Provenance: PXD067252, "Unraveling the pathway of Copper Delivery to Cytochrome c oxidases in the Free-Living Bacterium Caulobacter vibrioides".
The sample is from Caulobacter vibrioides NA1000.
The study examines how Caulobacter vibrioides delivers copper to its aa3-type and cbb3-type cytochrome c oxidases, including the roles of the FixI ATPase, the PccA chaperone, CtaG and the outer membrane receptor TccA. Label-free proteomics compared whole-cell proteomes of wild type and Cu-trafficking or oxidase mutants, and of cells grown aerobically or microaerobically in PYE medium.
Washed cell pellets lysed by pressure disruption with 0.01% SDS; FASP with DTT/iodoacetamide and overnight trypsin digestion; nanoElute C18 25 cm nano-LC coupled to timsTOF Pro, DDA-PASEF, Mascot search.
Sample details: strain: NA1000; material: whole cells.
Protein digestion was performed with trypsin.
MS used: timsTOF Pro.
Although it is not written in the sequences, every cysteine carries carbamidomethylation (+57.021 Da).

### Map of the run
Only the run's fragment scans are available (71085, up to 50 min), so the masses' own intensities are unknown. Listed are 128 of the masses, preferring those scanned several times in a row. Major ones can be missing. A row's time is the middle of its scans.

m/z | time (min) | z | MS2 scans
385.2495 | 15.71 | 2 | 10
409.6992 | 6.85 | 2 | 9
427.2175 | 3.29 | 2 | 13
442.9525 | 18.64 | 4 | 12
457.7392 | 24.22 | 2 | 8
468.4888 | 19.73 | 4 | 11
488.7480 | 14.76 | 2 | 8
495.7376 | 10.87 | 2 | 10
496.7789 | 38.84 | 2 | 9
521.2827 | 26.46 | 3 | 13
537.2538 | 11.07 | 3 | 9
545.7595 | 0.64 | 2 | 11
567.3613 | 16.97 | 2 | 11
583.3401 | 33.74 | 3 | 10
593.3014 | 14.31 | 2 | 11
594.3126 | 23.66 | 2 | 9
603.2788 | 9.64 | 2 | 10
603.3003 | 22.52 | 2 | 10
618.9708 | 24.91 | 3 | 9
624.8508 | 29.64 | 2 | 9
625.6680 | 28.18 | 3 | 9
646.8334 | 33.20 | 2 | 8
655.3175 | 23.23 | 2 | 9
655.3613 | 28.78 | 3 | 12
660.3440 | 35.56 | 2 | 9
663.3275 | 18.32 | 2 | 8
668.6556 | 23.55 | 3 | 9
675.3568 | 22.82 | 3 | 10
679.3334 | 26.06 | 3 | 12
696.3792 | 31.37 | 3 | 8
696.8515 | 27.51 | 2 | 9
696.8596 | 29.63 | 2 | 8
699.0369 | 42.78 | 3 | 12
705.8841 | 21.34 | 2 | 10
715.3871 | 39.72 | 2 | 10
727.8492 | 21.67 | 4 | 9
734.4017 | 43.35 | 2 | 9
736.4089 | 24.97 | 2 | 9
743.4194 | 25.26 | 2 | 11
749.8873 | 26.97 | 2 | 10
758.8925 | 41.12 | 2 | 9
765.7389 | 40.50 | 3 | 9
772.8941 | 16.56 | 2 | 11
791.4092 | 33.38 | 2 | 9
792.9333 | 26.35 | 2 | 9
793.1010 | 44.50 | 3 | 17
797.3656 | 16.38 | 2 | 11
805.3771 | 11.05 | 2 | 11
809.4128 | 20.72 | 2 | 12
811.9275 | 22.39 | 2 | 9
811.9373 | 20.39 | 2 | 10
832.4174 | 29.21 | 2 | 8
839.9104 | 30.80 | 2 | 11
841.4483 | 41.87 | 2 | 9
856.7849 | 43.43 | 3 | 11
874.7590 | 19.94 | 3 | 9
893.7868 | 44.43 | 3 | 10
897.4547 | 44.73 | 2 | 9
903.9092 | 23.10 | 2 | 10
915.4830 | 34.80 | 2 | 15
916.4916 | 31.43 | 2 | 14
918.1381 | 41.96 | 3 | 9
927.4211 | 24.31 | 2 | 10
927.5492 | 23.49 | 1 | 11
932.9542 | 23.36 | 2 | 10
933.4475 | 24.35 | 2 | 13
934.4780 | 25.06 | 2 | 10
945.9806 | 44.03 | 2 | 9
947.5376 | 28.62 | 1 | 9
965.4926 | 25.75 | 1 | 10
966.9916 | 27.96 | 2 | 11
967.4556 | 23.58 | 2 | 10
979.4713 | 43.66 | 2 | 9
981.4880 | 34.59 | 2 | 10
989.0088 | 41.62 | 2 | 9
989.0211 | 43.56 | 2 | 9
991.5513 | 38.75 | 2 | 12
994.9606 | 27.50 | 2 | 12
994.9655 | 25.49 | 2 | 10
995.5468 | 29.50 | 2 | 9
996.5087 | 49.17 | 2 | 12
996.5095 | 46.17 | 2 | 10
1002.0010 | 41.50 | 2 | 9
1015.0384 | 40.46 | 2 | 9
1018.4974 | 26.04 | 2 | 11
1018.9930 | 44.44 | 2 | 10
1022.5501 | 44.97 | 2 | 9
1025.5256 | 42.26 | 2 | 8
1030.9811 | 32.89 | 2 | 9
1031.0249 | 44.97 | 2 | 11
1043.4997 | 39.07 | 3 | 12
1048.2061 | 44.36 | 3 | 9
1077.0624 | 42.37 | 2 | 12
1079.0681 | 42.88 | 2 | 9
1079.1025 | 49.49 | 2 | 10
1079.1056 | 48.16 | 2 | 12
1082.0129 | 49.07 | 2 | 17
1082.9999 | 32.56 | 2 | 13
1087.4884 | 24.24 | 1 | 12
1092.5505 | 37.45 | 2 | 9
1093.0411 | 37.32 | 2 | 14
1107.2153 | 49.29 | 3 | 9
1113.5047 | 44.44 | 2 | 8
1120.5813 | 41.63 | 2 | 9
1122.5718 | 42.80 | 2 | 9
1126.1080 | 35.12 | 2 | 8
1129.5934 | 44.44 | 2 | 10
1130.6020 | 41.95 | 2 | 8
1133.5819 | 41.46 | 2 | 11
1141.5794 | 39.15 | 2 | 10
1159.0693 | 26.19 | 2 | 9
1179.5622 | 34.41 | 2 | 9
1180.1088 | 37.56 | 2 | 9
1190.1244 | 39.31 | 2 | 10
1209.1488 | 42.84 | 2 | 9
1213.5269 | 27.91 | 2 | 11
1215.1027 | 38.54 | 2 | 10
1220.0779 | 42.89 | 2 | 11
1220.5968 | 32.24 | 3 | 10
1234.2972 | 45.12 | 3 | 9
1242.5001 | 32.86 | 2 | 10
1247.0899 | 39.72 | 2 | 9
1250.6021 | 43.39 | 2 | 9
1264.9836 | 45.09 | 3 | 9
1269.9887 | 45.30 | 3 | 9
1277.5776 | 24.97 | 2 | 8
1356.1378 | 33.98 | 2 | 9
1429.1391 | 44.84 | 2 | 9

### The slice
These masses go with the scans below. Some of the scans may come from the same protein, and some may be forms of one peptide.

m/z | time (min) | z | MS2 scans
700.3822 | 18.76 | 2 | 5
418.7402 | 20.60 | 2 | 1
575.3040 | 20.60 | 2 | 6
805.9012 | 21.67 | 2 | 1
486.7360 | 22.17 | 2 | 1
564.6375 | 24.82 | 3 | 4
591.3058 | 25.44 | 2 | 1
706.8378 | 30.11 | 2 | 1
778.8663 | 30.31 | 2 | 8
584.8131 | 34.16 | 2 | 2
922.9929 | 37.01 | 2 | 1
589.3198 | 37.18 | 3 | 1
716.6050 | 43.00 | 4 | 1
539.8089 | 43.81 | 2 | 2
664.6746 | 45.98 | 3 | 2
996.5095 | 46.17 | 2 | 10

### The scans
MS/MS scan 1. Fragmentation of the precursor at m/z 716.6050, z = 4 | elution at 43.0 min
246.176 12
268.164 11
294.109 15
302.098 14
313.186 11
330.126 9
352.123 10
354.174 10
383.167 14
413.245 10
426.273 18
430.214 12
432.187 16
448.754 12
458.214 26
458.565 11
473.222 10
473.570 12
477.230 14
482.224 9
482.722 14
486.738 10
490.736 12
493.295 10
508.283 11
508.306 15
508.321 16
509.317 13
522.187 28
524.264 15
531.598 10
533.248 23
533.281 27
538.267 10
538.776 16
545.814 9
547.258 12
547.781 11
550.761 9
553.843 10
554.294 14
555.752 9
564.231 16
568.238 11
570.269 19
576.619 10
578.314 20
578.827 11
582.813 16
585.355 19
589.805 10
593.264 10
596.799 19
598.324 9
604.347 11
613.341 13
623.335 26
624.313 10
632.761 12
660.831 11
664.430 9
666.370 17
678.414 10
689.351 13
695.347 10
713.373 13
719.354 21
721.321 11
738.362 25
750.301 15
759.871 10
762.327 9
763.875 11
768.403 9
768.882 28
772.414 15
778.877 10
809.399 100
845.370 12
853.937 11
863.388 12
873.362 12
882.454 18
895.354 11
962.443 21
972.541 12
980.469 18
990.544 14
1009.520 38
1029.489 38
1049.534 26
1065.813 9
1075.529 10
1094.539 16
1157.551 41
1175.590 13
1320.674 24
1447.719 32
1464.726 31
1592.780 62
Ions assigned:
ion	m/z
y2	246.176
y4	508.306
y5	623.335
y6	738.362
y7	809.399
y8++	486.738
y9	1029.489
y10++	550.761
y11	1157.551
b9	980.469
b9++	490.736
b11++	596.799
b12	1320.674
b12++	660.831
b14	1464.726
b16	1592.780
b16+++	531.598
y11-H2O++	570.269
y15-H2O++	719.354
b7-H2O	762.327
b8-H2O	863.388
b8-H2O++	432.187
b9-H2O	962.443
b10-H2O	1075.529
b10-H2O++	538.267
b13-H2O++	695.347
b14-NH3	1447.719
b15-NH3++	759.871
internal-ADD	302.098
internal-DVYV	477.230
First choice: EYVGHGHTVIVQSGAGLGAGYADDVYVK with an M+1 precursor (confidence 75%); alternatively EYVGHGHTVIVQ[Deamidated]SGAGLGAGYADDVYVK (confidence 5%)
Either deamidation, or the instrument picked a heavier isotope.
Protein: Alanine dehydrogenase (CCNA_03689, A0A0H3CC84)

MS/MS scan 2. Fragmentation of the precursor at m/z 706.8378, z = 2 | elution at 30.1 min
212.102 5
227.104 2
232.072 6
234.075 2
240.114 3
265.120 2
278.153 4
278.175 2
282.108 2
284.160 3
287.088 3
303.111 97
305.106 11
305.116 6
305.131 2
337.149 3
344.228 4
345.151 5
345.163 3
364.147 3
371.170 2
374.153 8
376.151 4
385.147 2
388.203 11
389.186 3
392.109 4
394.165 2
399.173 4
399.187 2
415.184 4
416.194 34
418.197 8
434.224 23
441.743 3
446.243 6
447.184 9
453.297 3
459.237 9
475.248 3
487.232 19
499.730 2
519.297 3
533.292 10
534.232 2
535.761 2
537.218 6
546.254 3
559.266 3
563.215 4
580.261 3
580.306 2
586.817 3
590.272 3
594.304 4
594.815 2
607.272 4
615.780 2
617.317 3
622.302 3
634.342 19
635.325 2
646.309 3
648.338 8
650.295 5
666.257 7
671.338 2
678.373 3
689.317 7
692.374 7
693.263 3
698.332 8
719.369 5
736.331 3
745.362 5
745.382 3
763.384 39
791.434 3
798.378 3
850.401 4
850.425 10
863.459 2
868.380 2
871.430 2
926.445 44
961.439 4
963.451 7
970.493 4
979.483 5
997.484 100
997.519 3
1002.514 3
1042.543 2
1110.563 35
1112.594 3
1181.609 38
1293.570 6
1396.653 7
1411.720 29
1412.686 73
Ions assigned:
ion	m/z
y4	434.224
y5	533.292
y6	634.342
y7	763.384
y8	926.445
y9	997.484
y10	1110.563
y11	1181.609
b2	232.072
b3	303.111
b4	416.194
b5	487.232
b6	650.295
y6-NH3	617.317
y9-H2O	979.483
b9-H2O	961.439
a4	388.203
a5	459.237
a6	622.302
precursor-NH3++	698.332
internal-AYE	364.147
First choice: CAAIAYETVTDAK (confidence 99%)
Protein: Alanine dehydrogenase (CCNA_03689, A0A0H3CC84)

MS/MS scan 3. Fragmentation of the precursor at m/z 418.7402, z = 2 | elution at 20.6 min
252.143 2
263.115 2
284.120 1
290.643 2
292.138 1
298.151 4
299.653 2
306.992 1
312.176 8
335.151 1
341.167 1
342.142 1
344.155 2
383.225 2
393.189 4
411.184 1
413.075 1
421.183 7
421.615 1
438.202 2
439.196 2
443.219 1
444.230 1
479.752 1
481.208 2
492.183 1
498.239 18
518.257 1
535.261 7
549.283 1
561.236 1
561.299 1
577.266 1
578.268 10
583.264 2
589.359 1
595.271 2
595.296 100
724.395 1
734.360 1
Ions assigned:
ion	m/z
y2	312.176
y4	498.239
y5	595.296
y5++	298.151
y4-NH3	481.208
y5-NH3	578.268
internal-PGEH	421.183
First choice: IKPGEHR (confidence 80%)
Protein: Alanine dehydrogenase (CCNA_03689, A0A0H3CC84), if the peptide is right

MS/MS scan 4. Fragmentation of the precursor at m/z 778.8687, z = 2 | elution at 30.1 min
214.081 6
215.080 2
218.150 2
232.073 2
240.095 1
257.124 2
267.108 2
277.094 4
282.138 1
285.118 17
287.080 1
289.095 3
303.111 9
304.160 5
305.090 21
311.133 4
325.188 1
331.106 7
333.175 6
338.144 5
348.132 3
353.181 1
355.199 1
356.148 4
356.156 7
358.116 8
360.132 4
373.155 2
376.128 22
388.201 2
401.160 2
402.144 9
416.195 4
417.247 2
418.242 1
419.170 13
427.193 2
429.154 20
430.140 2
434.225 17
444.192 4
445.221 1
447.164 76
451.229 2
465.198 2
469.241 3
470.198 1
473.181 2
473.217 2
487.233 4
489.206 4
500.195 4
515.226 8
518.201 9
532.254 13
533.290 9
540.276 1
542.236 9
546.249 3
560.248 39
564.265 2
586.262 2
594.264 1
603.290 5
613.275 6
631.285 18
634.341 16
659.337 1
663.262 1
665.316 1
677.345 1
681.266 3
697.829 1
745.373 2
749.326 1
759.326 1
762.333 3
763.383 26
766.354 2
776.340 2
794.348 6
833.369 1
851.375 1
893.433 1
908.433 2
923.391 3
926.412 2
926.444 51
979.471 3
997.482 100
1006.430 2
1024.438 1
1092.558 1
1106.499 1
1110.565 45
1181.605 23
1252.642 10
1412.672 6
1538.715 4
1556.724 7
Compared with scan 2, this peptide measures about 144.06 Da heavier. Recurring here: that scan's y4, y5, y6, y7, y8, y9, y10 and y11. Moved by the same mass: that scan's b2 to 376.128 (b4 here), b3 to 447.164 (b5 here), b4 to 560.248 (b6 here), b5 to 631.285 (b7 here), b6 to 794.348 (b8 here).
Ions assigned:
ion	m/z
y2	218.150
y3	333.175
y4	434.225
y5	533.290
y6	634.341
y7	763.383
y8	926.444
y9	997.482
y10	1110.565
y11	1181.605
y12	1252.642
y13	1412.672
b3	305.090
b4	376.128
b5	447.164
b6	560.248
b7	631.285
b8	794.348
b9	923.391
b10	1024.438
y7-H2O	745.373
y8-H2O	908.433
y9-H2O	979.471
y10-H2O	1092.558
y13-H2O++	697.829
b3-H2O	287.080
b4-H2O	358.116
b5-H2O	429.154
b6-H2O	542.236
b7-H2O	613.275
b8-H2O	776.340
b10-H2O	1006.430
a3	277.094
a4	348.132
a5	419.170
a6	532.254
a7	603.290
a8	766.354
precursor	1556.724
internal-CA	232.073
internal-GCA	289.095
internal-CAA	303.111
internal-GCAA	360.132
internal-CAAI	416.195
internal-AYET	465.198
First choice: SGCAAIAYETVTDAK (confidence 99%)
Protein: Alanine dehydrogenase (CCNA_03689, A0A0H3CC84)

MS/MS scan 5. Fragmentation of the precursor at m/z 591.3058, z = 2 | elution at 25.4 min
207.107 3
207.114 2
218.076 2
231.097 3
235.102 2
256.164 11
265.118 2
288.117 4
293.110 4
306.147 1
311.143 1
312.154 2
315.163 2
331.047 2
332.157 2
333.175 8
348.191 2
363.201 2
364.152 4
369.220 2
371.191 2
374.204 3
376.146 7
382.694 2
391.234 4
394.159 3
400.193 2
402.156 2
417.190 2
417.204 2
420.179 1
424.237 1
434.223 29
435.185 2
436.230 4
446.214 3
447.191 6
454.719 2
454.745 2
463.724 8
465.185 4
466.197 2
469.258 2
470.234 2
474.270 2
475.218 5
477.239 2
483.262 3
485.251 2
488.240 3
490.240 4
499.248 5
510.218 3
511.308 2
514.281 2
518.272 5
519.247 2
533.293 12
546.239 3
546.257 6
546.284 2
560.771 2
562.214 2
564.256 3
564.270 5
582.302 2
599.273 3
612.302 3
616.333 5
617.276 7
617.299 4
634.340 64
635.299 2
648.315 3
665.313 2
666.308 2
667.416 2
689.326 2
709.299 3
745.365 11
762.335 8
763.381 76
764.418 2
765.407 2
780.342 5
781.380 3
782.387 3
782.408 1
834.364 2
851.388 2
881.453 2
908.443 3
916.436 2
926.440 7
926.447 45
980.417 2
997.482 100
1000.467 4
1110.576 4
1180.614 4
Compared with scan 2, the neutral mass is about 231.06 Da lighter. Recurring here: scan 2's y4, y5, y6, y7, y8, y9 and y10. Moved by the same mass: scan 2's b5 to 256.164 (b3 here).
Ions assigned:
ion	m/z
y3	333.175
y4	434.223
y5	533.293
y6	634.340
y7	763.381
y8	926.447
y8++	463.724
y9	997.482
y9++	499.248
y10	1110.576
b3	256.164
y3-H2O	315.163
y6-H2O	616.333
y7-H2O	745.365
y8-H2O	908.443
y8-H2O++	454.719
y9-H2O++	490.240
precursor-H2O++	582.302
internal-ET	231.097
internal-TDA	288.117
internal-IAY	348.191
internal-AYE	364.152
internal-YET	394.159
First choice: AIAYETVTDAK (confidence 99%)
Protein: Alanine dehydrogenase (CCNA_03689, A0A0H3CC84)

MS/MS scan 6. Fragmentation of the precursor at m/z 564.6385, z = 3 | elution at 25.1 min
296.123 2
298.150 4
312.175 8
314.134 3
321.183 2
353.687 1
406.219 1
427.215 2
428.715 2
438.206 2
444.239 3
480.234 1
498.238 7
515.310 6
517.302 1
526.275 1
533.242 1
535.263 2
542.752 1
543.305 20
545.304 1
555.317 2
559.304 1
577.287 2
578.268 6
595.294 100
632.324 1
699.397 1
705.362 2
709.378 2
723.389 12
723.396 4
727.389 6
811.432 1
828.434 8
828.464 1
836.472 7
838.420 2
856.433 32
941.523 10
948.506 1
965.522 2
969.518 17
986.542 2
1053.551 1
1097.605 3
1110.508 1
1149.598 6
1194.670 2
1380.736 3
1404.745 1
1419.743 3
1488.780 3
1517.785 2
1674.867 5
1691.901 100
Ions assigned:
ion	m/z
y2	312.175
y4	498.238
y5	595.294
y5++	298.150
y6	723.389
y7	836.472
y8	965.522
y10	1149.598
y13	1404.745
b4	444.239
b5	543.305
b7	727.389
b8	856.433
b8++	428.715
b9	969.518
b10	1097.605
b11	1194.670
b13	1380.736
b14	1517.785
y4-H2O	480.234
y5-H2O	577.287
y5-NH3	578.268
y6-NH3++	353.687
b4-NH3	427.215
b5-NH3	526.275
b7-H2O	709.378
b8-H2O	838.420
a5	515.310
a7	699.397
a8	828.434
a9	941.523
precursor	1691.901
internal-PSE-H2O	296.123
internal-PSE	314.134
First choice: MRVGVPSEIKPGEHR (confidence 99%)
Protein: Alanine dehydrogenase (CCNA_03689, A0A0H3CC84)

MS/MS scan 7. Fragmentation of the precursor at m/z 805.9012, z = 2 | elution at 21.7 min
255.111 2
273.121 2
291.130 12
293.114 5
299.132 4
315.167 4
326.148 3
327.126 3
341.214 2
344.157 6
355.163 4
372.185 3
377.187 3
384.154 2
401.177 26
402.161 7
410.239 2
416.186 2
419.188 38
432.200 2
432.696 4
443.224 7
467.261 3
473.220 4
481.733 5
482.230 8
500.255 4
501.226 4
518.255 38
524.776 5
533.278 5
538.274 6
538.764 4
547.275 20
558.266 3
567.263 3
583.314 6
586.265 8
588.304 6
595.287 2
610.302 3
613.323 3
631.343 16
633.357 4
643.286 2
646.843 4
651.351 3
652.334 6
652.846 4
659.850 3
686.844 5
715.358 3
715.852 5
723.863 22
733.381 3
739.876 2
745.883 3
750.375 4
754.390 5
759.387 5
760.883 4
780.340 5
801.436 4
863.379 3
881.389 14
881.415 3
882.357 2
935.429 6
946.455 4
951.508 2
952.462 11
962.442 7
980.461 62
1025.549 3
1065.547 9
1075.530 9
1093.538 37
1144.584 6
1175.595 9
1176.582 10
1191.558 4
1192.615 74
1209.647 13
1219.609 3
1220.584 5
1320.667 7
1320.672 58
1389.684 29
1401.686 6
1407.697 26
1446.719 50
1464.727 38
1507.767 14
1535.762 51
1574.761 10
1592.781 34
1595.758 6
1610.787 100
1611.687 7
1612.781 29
Ions assigned:
ion	m/z
y4	291.130
y5	419.188
y6	518.255
y7	631.343
y11	1025.549
y13	1219.609
y14++	659.850
b2	293.114
b5	586.265
b6	643.286
b7	780.340
b8	881.389
b9	980.461
b10	1093.538
b10++	547.275
b11	1192.615
b12	1320.667
b13	1407.697
b14	1464.727
b15	1535.762
y4-H2O	273.121
y5-H2O	401.177
y5-NH3	402.161
y6-H2O	500.255
y6-NH3	501.226
y7-H2O	613.323
y12-H2O	1144.584
b8-H2O	863.379
b8-H2O++	432.200
b9-H2O	962.442
b9-H2O++	481.733
b10-H2O	1075.530
b10-H2O++	538.274
b12-NH3++	652.334
b13-H2O	1389.684
b14-H2O	1446.719
b14-H2O++	723.863
b15-H2O++	759.387
a5	558.266
a9	952.462
a10	1065.547
a15	1507.767
precursor	1610.787
internal-VQS	315.167
internal-QSGA	344.157
internal-VQSG	372.185
First choice: EYVGHGHTVIVQSGAG (confidence 99%)
Protein: Alanine dehydrogenase (CCNA_03689, A0A0H3CC84)

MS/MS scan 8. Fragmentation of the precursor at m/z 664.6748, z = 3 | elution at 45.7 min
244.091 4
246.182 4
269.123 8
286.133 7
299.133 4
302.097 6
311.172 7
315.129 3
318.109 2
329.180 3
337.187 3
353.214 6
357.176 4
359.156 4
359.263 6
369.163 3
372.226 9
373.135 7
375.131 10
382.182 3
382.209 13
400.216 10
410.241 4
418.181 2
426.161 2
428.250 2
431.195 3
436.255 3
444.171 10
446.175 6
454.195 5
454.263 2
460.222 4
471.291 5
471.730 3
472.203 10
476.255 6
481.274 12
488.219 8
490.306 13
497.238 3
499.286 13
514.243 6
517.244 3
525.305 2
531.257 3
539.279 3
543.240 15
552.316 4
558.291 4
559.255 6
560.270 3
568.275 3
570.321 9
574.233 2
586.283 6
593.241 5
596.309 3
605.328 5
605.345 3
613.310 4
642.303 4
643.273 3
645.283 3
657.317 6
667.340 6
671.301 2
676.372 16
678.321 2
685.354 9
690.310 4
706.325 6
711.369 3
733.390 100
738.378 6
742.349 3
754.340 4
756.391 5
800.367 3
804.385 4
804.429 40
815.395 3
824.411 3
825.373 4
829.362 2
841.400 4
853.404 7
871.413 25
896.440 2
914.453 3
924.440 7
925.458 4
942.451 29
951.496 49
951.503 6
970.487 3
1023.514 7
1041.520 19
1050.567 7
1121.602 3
Ions assigned:
ion	m/z
y2	246.182
y3	359.263
y4	490.306
y5	605.328
y6	676.372
y7	733.390
y8	804.429
y9	951.496
y9++	476.255
y10	1050.567
y11	1121.602
b5	400.216
b6	499.286
b7	570.321
b8	685.354
b9	756.391
b10	871.413
b11	942.451
b12	1041.520
b4-H2O	269.123
b5-H2O	382.209
b6-H2O	481.274
b7-H2O	552.316
b8-H2O	667.340
b9-H2O	738.378
b10-H2O	853.404
b11-H2O	924.440
b12-H2O	1023.514
a5	372.226
a6	471.291
a11	914.453
internal-GAD	244.091
internal-DAD	302.097
internal-AGAD	315.129
internal-ADM	318.109
internal-GASI	329.180
internal-VADA	357.176
internal-ADAD	373.135
internal-GADM	375.131
internal-ADMI	431.195
First choice: AGASIVADADAVFAGADMIVK (confidence 99%)
Protein: Alanine dehydrogenase (CCNA_03689, A0A0H3CC84)

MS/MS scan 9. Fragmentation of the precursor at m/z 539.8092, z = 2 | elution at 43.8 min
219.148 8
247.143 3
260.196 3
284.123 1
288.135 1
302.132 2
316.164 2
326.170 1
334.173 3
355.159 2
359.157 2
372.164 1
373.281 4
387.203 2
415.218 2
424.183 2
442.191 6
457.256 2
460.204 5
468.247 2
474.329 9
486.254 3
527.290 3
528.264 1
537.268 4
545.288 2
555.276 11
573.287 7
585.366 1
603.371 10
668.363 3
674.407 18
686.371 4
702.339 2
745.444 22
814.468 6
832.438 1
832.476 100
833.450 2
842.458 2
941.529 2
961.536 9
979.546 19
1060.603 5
Ions assigned:
ion	m/z
y2	260.196
y3	373.281
y4	474.329
y5	603.371
y6	674.407
y7	745.444
y8	832.476
y9	979.546
b2	247.143
b3	334.173
y8-H2O	814.468
y9-H2O	961.536
b3-H2O	316.164
b4-H2O	387.203
a2	219.148
internal-AET-H2O	284.123
internal-AET	302.132
internal-SAAE	359.157
internal-AETL	415.218
First choice: VFSAAETLLK (confidence 99%)
Protein: Alanine dehydrogenase (CCNA_03689, A0A0H3CC84)

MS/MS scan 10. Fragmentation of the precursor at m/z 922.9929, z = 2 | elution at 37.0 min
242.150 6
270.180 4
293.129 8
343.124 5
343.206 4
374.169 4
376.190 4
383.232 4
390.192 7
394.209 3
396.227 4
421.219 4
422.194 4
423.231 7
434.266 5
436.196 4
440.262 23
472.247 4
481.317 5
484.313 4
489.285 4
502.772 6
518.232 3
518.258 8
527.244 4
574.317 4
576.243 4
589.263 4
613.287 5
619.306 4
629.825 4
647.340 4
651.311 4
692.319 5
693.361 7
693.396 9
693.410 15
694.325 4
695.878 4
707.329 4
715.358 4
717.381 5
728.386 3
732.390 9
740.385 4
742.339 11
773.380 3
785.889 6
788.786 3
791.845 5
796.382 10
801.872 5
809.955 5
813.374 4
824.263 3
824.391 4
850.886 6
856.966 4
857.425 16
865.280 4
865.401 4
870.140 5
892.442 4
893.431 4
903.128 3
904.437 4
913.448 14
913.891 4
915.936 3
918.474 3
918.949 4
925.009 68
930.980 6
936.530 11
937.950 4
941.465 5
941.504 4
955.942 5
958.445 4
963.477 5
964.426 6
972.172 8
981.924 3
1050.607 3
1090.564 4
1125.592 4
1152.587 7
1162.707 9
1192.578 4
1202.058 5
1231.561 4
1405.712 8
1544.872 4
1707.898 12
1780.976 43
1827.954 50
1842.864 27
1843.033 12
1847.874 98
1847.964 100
Ions assigned:
ion	m/z
y3	343.206
y4	440.262
y7	693.410
y10	936.530
y12	1162.707
y18	1707.898
b8	796.382
b12	1152.587
b15	1405.712
y4-NH3	423.231
b9-NH3	892.442
b11-H2O++	518.258
First choice: HNGGM[Oxidation]GLLLSGVPGVPPAR (confidence 90%)
Protein: Alanine dehydrogenase (CCNA_03689, A0A0H3CC84)

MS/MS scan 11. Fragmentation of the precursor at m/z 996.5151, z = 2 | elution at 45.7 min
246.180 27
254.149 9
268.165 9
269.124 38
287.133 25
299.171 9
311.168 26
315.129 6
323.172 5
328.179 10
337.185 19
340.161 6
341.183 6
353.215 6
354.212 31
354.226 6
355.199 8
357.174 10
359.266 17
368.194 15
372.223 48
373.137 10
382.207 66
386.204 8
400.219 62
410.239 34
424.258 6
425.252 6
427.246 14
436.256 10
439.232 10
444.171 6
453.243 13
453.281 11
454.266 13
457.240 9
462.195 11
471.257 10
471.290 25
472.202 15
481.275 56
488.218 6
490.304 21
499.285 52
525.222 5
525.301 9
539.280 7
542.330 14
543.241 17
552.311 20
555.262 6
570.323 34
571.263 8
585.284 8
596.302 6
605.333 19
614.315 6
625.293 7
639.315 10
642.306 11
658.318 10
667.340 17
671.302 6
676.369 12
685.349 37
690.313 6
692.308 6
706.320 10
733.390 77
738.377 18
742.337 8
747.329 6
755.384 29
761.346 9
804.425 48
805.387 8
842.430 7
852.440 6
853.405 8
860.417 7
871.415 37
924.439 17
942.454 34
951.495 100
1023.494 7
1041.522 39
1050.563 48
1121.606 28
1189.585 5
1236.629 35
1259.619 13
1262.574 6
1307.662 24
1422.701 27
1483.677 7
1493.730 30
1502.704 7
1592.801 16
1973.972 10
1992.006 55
The same neutral mass as scan 8, in a different charge state and at about the same time. Recurring here: scan 8's y4, y5, y6, y7, y8, y9, y10 and y11.
Ions assigned:
ion	m/z
y2	246.180
y3	359.266
y4	490.304
y5	605.333
y6	676.369
y7	733.390
y8	804.425
y9	951.495
y10	1050.563
y11	1121.606
y12	1236.629
y13	1307.662
y14	1422.701
y15	1493.730
y16	1592.801
b4	287.133
b5	400.219
b6	499.285
b7	570.323
b8	685.349
b10	871.415
b11	942.454
b12	1041.522
b14	1259.619
b17	1502.704
b4-H2O	269.124
b5-H2O	382.207
b6-H2O	481.275
b7-H2O	552.311
b8-H2O	667.340
b9-H2O	738.377
b10-H2O	853.405
b11-H2O	924.439
b12-H2O	1023.494
a5	372.223
a6	471.290
a7	542.330
precursor	1992.006
internal-AGAD	315.129
internal-VADA	357.174
internal-ADAD	373.137
First choice: AGASIVADADAVFAGADMIVK (confidence 90%)
Protein: Alanine dehydrogenase (CCNA_03689, A0A0H3CC84)

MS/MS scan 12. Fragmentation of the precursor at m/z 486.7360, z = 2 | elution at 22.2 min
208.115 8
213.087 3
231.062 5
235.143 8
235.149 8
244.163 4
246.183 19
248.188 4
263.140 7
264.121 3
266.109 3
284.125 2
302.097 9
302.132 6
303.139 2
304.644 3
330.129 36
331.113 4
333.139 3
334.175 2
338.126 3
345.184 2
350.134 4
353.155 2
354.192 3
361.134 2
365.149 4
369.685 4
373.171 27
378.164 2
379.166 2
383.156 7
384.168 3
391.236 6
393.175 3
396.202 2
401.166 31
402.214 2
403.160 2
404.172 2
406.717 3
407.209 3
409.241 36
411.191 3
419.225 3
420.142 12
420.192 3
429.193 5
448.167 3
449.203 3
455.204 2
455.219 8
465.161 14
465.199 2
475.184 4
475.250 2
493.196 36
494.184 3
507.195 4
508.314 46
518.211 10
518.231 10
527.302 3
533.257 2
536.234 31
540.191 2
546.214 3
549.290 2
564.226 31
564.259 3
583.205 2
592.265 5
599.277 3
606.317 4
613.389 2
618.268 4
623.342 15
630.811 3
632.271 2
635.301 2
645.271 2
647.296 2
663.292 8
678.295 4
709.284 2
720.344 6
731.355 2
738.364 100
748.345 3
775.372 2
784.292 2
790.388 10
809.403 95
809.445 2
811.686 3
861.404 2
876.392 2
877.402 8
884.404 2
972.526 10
Ions assigned:
ion	m/z
y2	246.183
y3	409.241
y4	508.314
y5	623.342
y6	738.364
y6++	369.685
y7	809.403
b3	350.134
b4	465.161
b5	564.226
y3-H2O	391.236
y5-NH3	606.317
y6-H2O	720.344
y7-H2O++	396.202
b5-H2O	546.214
b6-H2O	709.284
a5	536.234
internal-DD	231.062
internal-VY-CO	235.143
internal-VY	263.140
internal-ADD	302.097
internal-DDV	330.129
internal-DVY	378.164
internal-ADDV	401.166
First choice: YADDVYVK (confidence 99%)
Protein: Alanine dehydrogenase (CCNA_03689, A0A0H3CC84)

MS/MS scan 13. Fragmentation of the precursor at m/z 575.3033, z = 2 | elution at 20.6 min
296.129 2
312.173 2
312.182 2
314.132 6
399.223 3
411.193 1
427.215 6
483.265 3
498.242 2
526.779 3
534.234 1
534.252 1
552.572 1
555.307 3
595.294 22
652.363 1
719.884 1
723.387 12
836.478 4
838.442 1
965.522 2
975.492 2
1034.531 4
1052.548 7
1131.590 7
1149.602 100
Against scan 6, this peptide measures about 542.30 Da lighter. Shared peaks include that scan's y2, y4, y5, y6, y7 and y8. Shifted by that mass: scan 6's b8 to 314.132 (b3 here), b9 to 427.215 (b4 here), b10 to 555.307 (b5 here), b11 to 652.363 (b6 here), b13 to 838.442 (b8 here).
Ions assigned:
ion	m/z
y2	312.182
y4	498.242
y5	595.294
y6	723.387
y7	836.478
y8	965.522
y8++	483.265
y9	1052.548
y9++	526.779
b3	314.132
b4	427.215
b5	555.307
b6	652.363
b8	838.442
b9	975.492
y9-H2O	1034.531
b3-H2O	296.129
a4	399.223
precursor	1149.602
First choice: PSEIKPGEHR (confidence 99%)
Protein: Alanine dehydrogenase (CCNA_03689, A0A0H3CC84)

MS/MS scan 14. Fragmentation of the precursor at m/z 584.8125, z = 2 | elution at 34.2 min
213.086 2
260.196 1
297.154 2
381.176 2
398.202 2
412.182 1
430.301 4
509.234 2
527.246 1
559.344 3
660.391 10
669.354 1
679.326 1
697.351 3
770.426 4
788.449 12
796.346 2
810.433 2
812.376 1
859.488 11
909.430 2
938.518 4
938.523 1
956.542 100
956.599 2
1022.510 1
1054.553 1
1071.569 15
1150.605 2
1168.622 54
Ions assigned:
ion	m/z
y2	260.196
y4	430.301
y5	559.344
y6	660.391
y7	788.449
y8	859.488
y9	956.542
y10	1071.569
b2	213.086
b4	381.176
b5	509.234
b8	796.346
b9	909.430
b10	1022.510
y9-H2O	938.523
precursor	1168.622
internal-PAQ	297.154
internal-PAQT	398.202
internal-DPAQ	412.182
internal-PAQTE	527.246
First choice: PDPAQTEGLLK (confidence 99%)
Protein: Alanine dehydrogenase (CCNA_03689, A0A0H3CC84)

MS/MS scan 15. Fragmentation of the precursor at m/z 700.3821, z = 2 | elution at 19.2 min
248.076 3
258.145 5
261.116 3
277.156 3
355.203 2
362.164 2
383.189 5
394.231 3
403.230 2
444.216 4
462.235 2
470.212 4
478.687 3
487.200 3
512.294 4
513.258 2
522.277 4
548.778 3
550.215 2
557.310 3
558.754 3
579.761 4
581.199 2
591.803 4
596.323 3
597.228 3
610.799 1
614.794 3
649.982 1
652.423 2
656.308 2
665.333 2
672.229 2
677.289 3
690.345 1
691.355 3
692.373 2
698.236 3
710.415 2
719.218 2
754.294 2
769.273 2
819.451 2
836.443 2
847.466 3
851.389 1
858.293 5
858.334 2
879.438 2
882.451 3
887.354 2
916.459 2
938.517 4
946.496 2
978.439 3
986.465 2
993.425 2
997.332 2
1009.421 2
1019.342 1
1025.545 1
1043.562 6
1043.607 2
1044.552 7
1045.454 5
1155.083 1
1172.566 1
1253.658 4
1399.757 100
Ions assigned:
ion	m/z
y3	462.235
y5	690.345
y7	946.496
y8	1043.562
y8++	522.277
b6	710.415
b8	938.517
b10	1253.658
y2-H2O	258.145
y3-H2O	444.216
y8-H2O	1025.545
precursor	1399.757
First choice: VKEPQKVEWEK (confidence 90%)
Protein: Alanine dehydrogenase (CCNA_03689, A0A0H3CC84)

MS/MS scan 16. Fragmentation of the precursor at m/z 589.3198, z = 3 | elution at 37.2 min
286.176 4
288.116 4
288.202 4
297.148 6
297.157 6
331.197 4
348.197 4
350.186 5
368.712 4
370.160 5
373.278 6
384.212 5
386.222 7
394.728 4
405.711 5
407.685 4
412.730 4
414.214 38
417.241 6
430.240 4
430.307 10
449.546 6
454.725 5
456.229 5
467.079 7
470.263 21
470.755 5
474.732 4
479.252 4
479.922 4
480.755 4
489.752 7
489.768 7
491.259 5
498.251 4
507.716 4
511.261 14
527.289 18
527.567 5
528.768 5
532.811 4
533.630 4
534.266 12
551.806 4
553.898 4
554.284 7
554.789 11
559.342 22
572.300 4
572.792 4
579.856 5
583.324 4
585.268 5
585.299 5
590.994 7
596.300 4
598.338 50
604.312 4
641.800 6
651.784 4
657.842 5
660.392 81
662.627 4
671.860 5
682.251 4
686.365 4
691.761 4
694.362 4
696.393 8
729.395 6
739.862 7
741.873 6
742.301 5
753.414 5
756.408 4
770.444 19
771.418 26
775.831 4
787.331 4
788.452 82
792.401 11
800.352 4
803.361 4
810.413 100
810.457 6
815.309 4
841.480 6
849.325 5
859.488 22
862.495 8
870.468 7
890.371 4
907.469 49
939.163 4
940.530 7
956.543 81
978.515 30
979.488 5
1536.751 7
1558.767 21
Relative to scan 14, the neutral mass is about 597.33 Da heavier. Recurring here: that scan's y4, y5, y6, y7, y8 and y9. Moved by the same mass: that scan's b2 to 810.413 (b7 here), b4 to 978.515 (b9 here).
Ions assigned:
ion	m/z
y3	373.278
y4	430.307
y5	559.342
y6	660.392
y7	788.452
y7++	394.728
y8	859.488
y8++	430.240
y9	956.543
b3	414.214
b4	527.289
b5	598.338
b6++	348.197
b7	810.413
b7++	405.711
b8	907.469
b9	978.515
b9++	489.752
b11++	604.312
y7-H2O	770.444
y7-NH3	771.418
y8-H2O	841.480
y9-NH3++	470.263
b7-H2O	792.401
b9-H2O++	480.755
a3	386.222
precursor-H2O+++	583.324
internal-PAQ	297.157
First choice: YLHLAPDPAQTEGLLK (confidence 99%)
Protein: Alanine dehydrogenase (CCNA_03689, A0A0H3CC84)

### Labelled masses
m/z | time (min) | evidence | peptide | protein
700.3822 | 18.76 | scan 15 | VKEPQKVEWEK | Alanine dehydrogenase (A0A0H3CC84)
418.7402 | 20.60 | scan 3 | IKPGEHR (uncertain) | Alanine dehydrogenase (A0A0H3CC84), if the peptide is right
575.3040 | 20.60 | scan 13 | PSEIKPGEHR | Alanine dehydrogenase (A0A0H3CC84)
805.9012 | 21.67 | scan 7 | EYVGHGHTVIVQSGAG | Alanine dehydrogenase (A0A0H3CC84)
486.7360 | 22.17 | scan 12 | YADDVYVK | Alanine dehydrogenase (A0A0H3CC84)
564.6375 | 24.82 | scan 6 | MRVGVPSEIKPGEHR | Alanine dehydrogenase (A0A0H3CC84)
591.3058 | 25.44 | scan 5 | AIAYETVTDAK | Alanine dehydrogenase (A0A0H3CC84)
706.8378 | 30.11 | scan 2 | CAAIAYETVTDAK | Alanine dehydrogenase (A0A0H3CC84)
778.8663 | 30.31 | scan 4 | SGCAAIAYETVTDAK | Alanine dehydrogenase (A0A0H3CC84)
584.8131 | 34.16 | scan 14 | PDPAQTEGLLK | Alanine dehydrogenase (A0A0H3CC84)
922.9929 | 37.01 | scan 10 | HNGGM[Oxidation]GLLLSGVPGVPPAR | Alanine dehydrogenase (A0A0H3CC84)
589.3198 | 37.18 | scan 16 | YLHLAPDPAQTEGLLK | Alanine dehydrogenase (A0A0H3CC84)
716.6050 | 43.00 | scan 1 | EYVGHGHTVIVQSGAGLGAGYADDVYVK with an M+1 precursor (uncertain) | Alanine dehydrogenase (A0A0H3CC84)
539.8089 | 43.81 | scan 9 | VFSAAETLLK | Alanine dehydrogenase (A0A0H3CC84)
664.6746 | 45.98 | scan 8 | AGASIVADADAVFAGADMIVK | Alanine dehydrogenase (A0A0H3CC84)
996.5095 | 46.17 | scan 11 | AGASIVADADAVFAGADMIVK | Alanine dehydrogenase (A0A0H3CC84)

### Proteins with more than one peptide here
- Scans 1, 2, 4, 5, 6, 7, 8, 9, 10, 11, 12, 13, 14, 15 and 16: 14 peptides of Alanine dehydrogenase (CCNA_03689, A0A0H3CC84). These scans cover residues 1-15, 25-84, 94-124 and 142-170 of its 370 residues. Scan 3 may belong here too.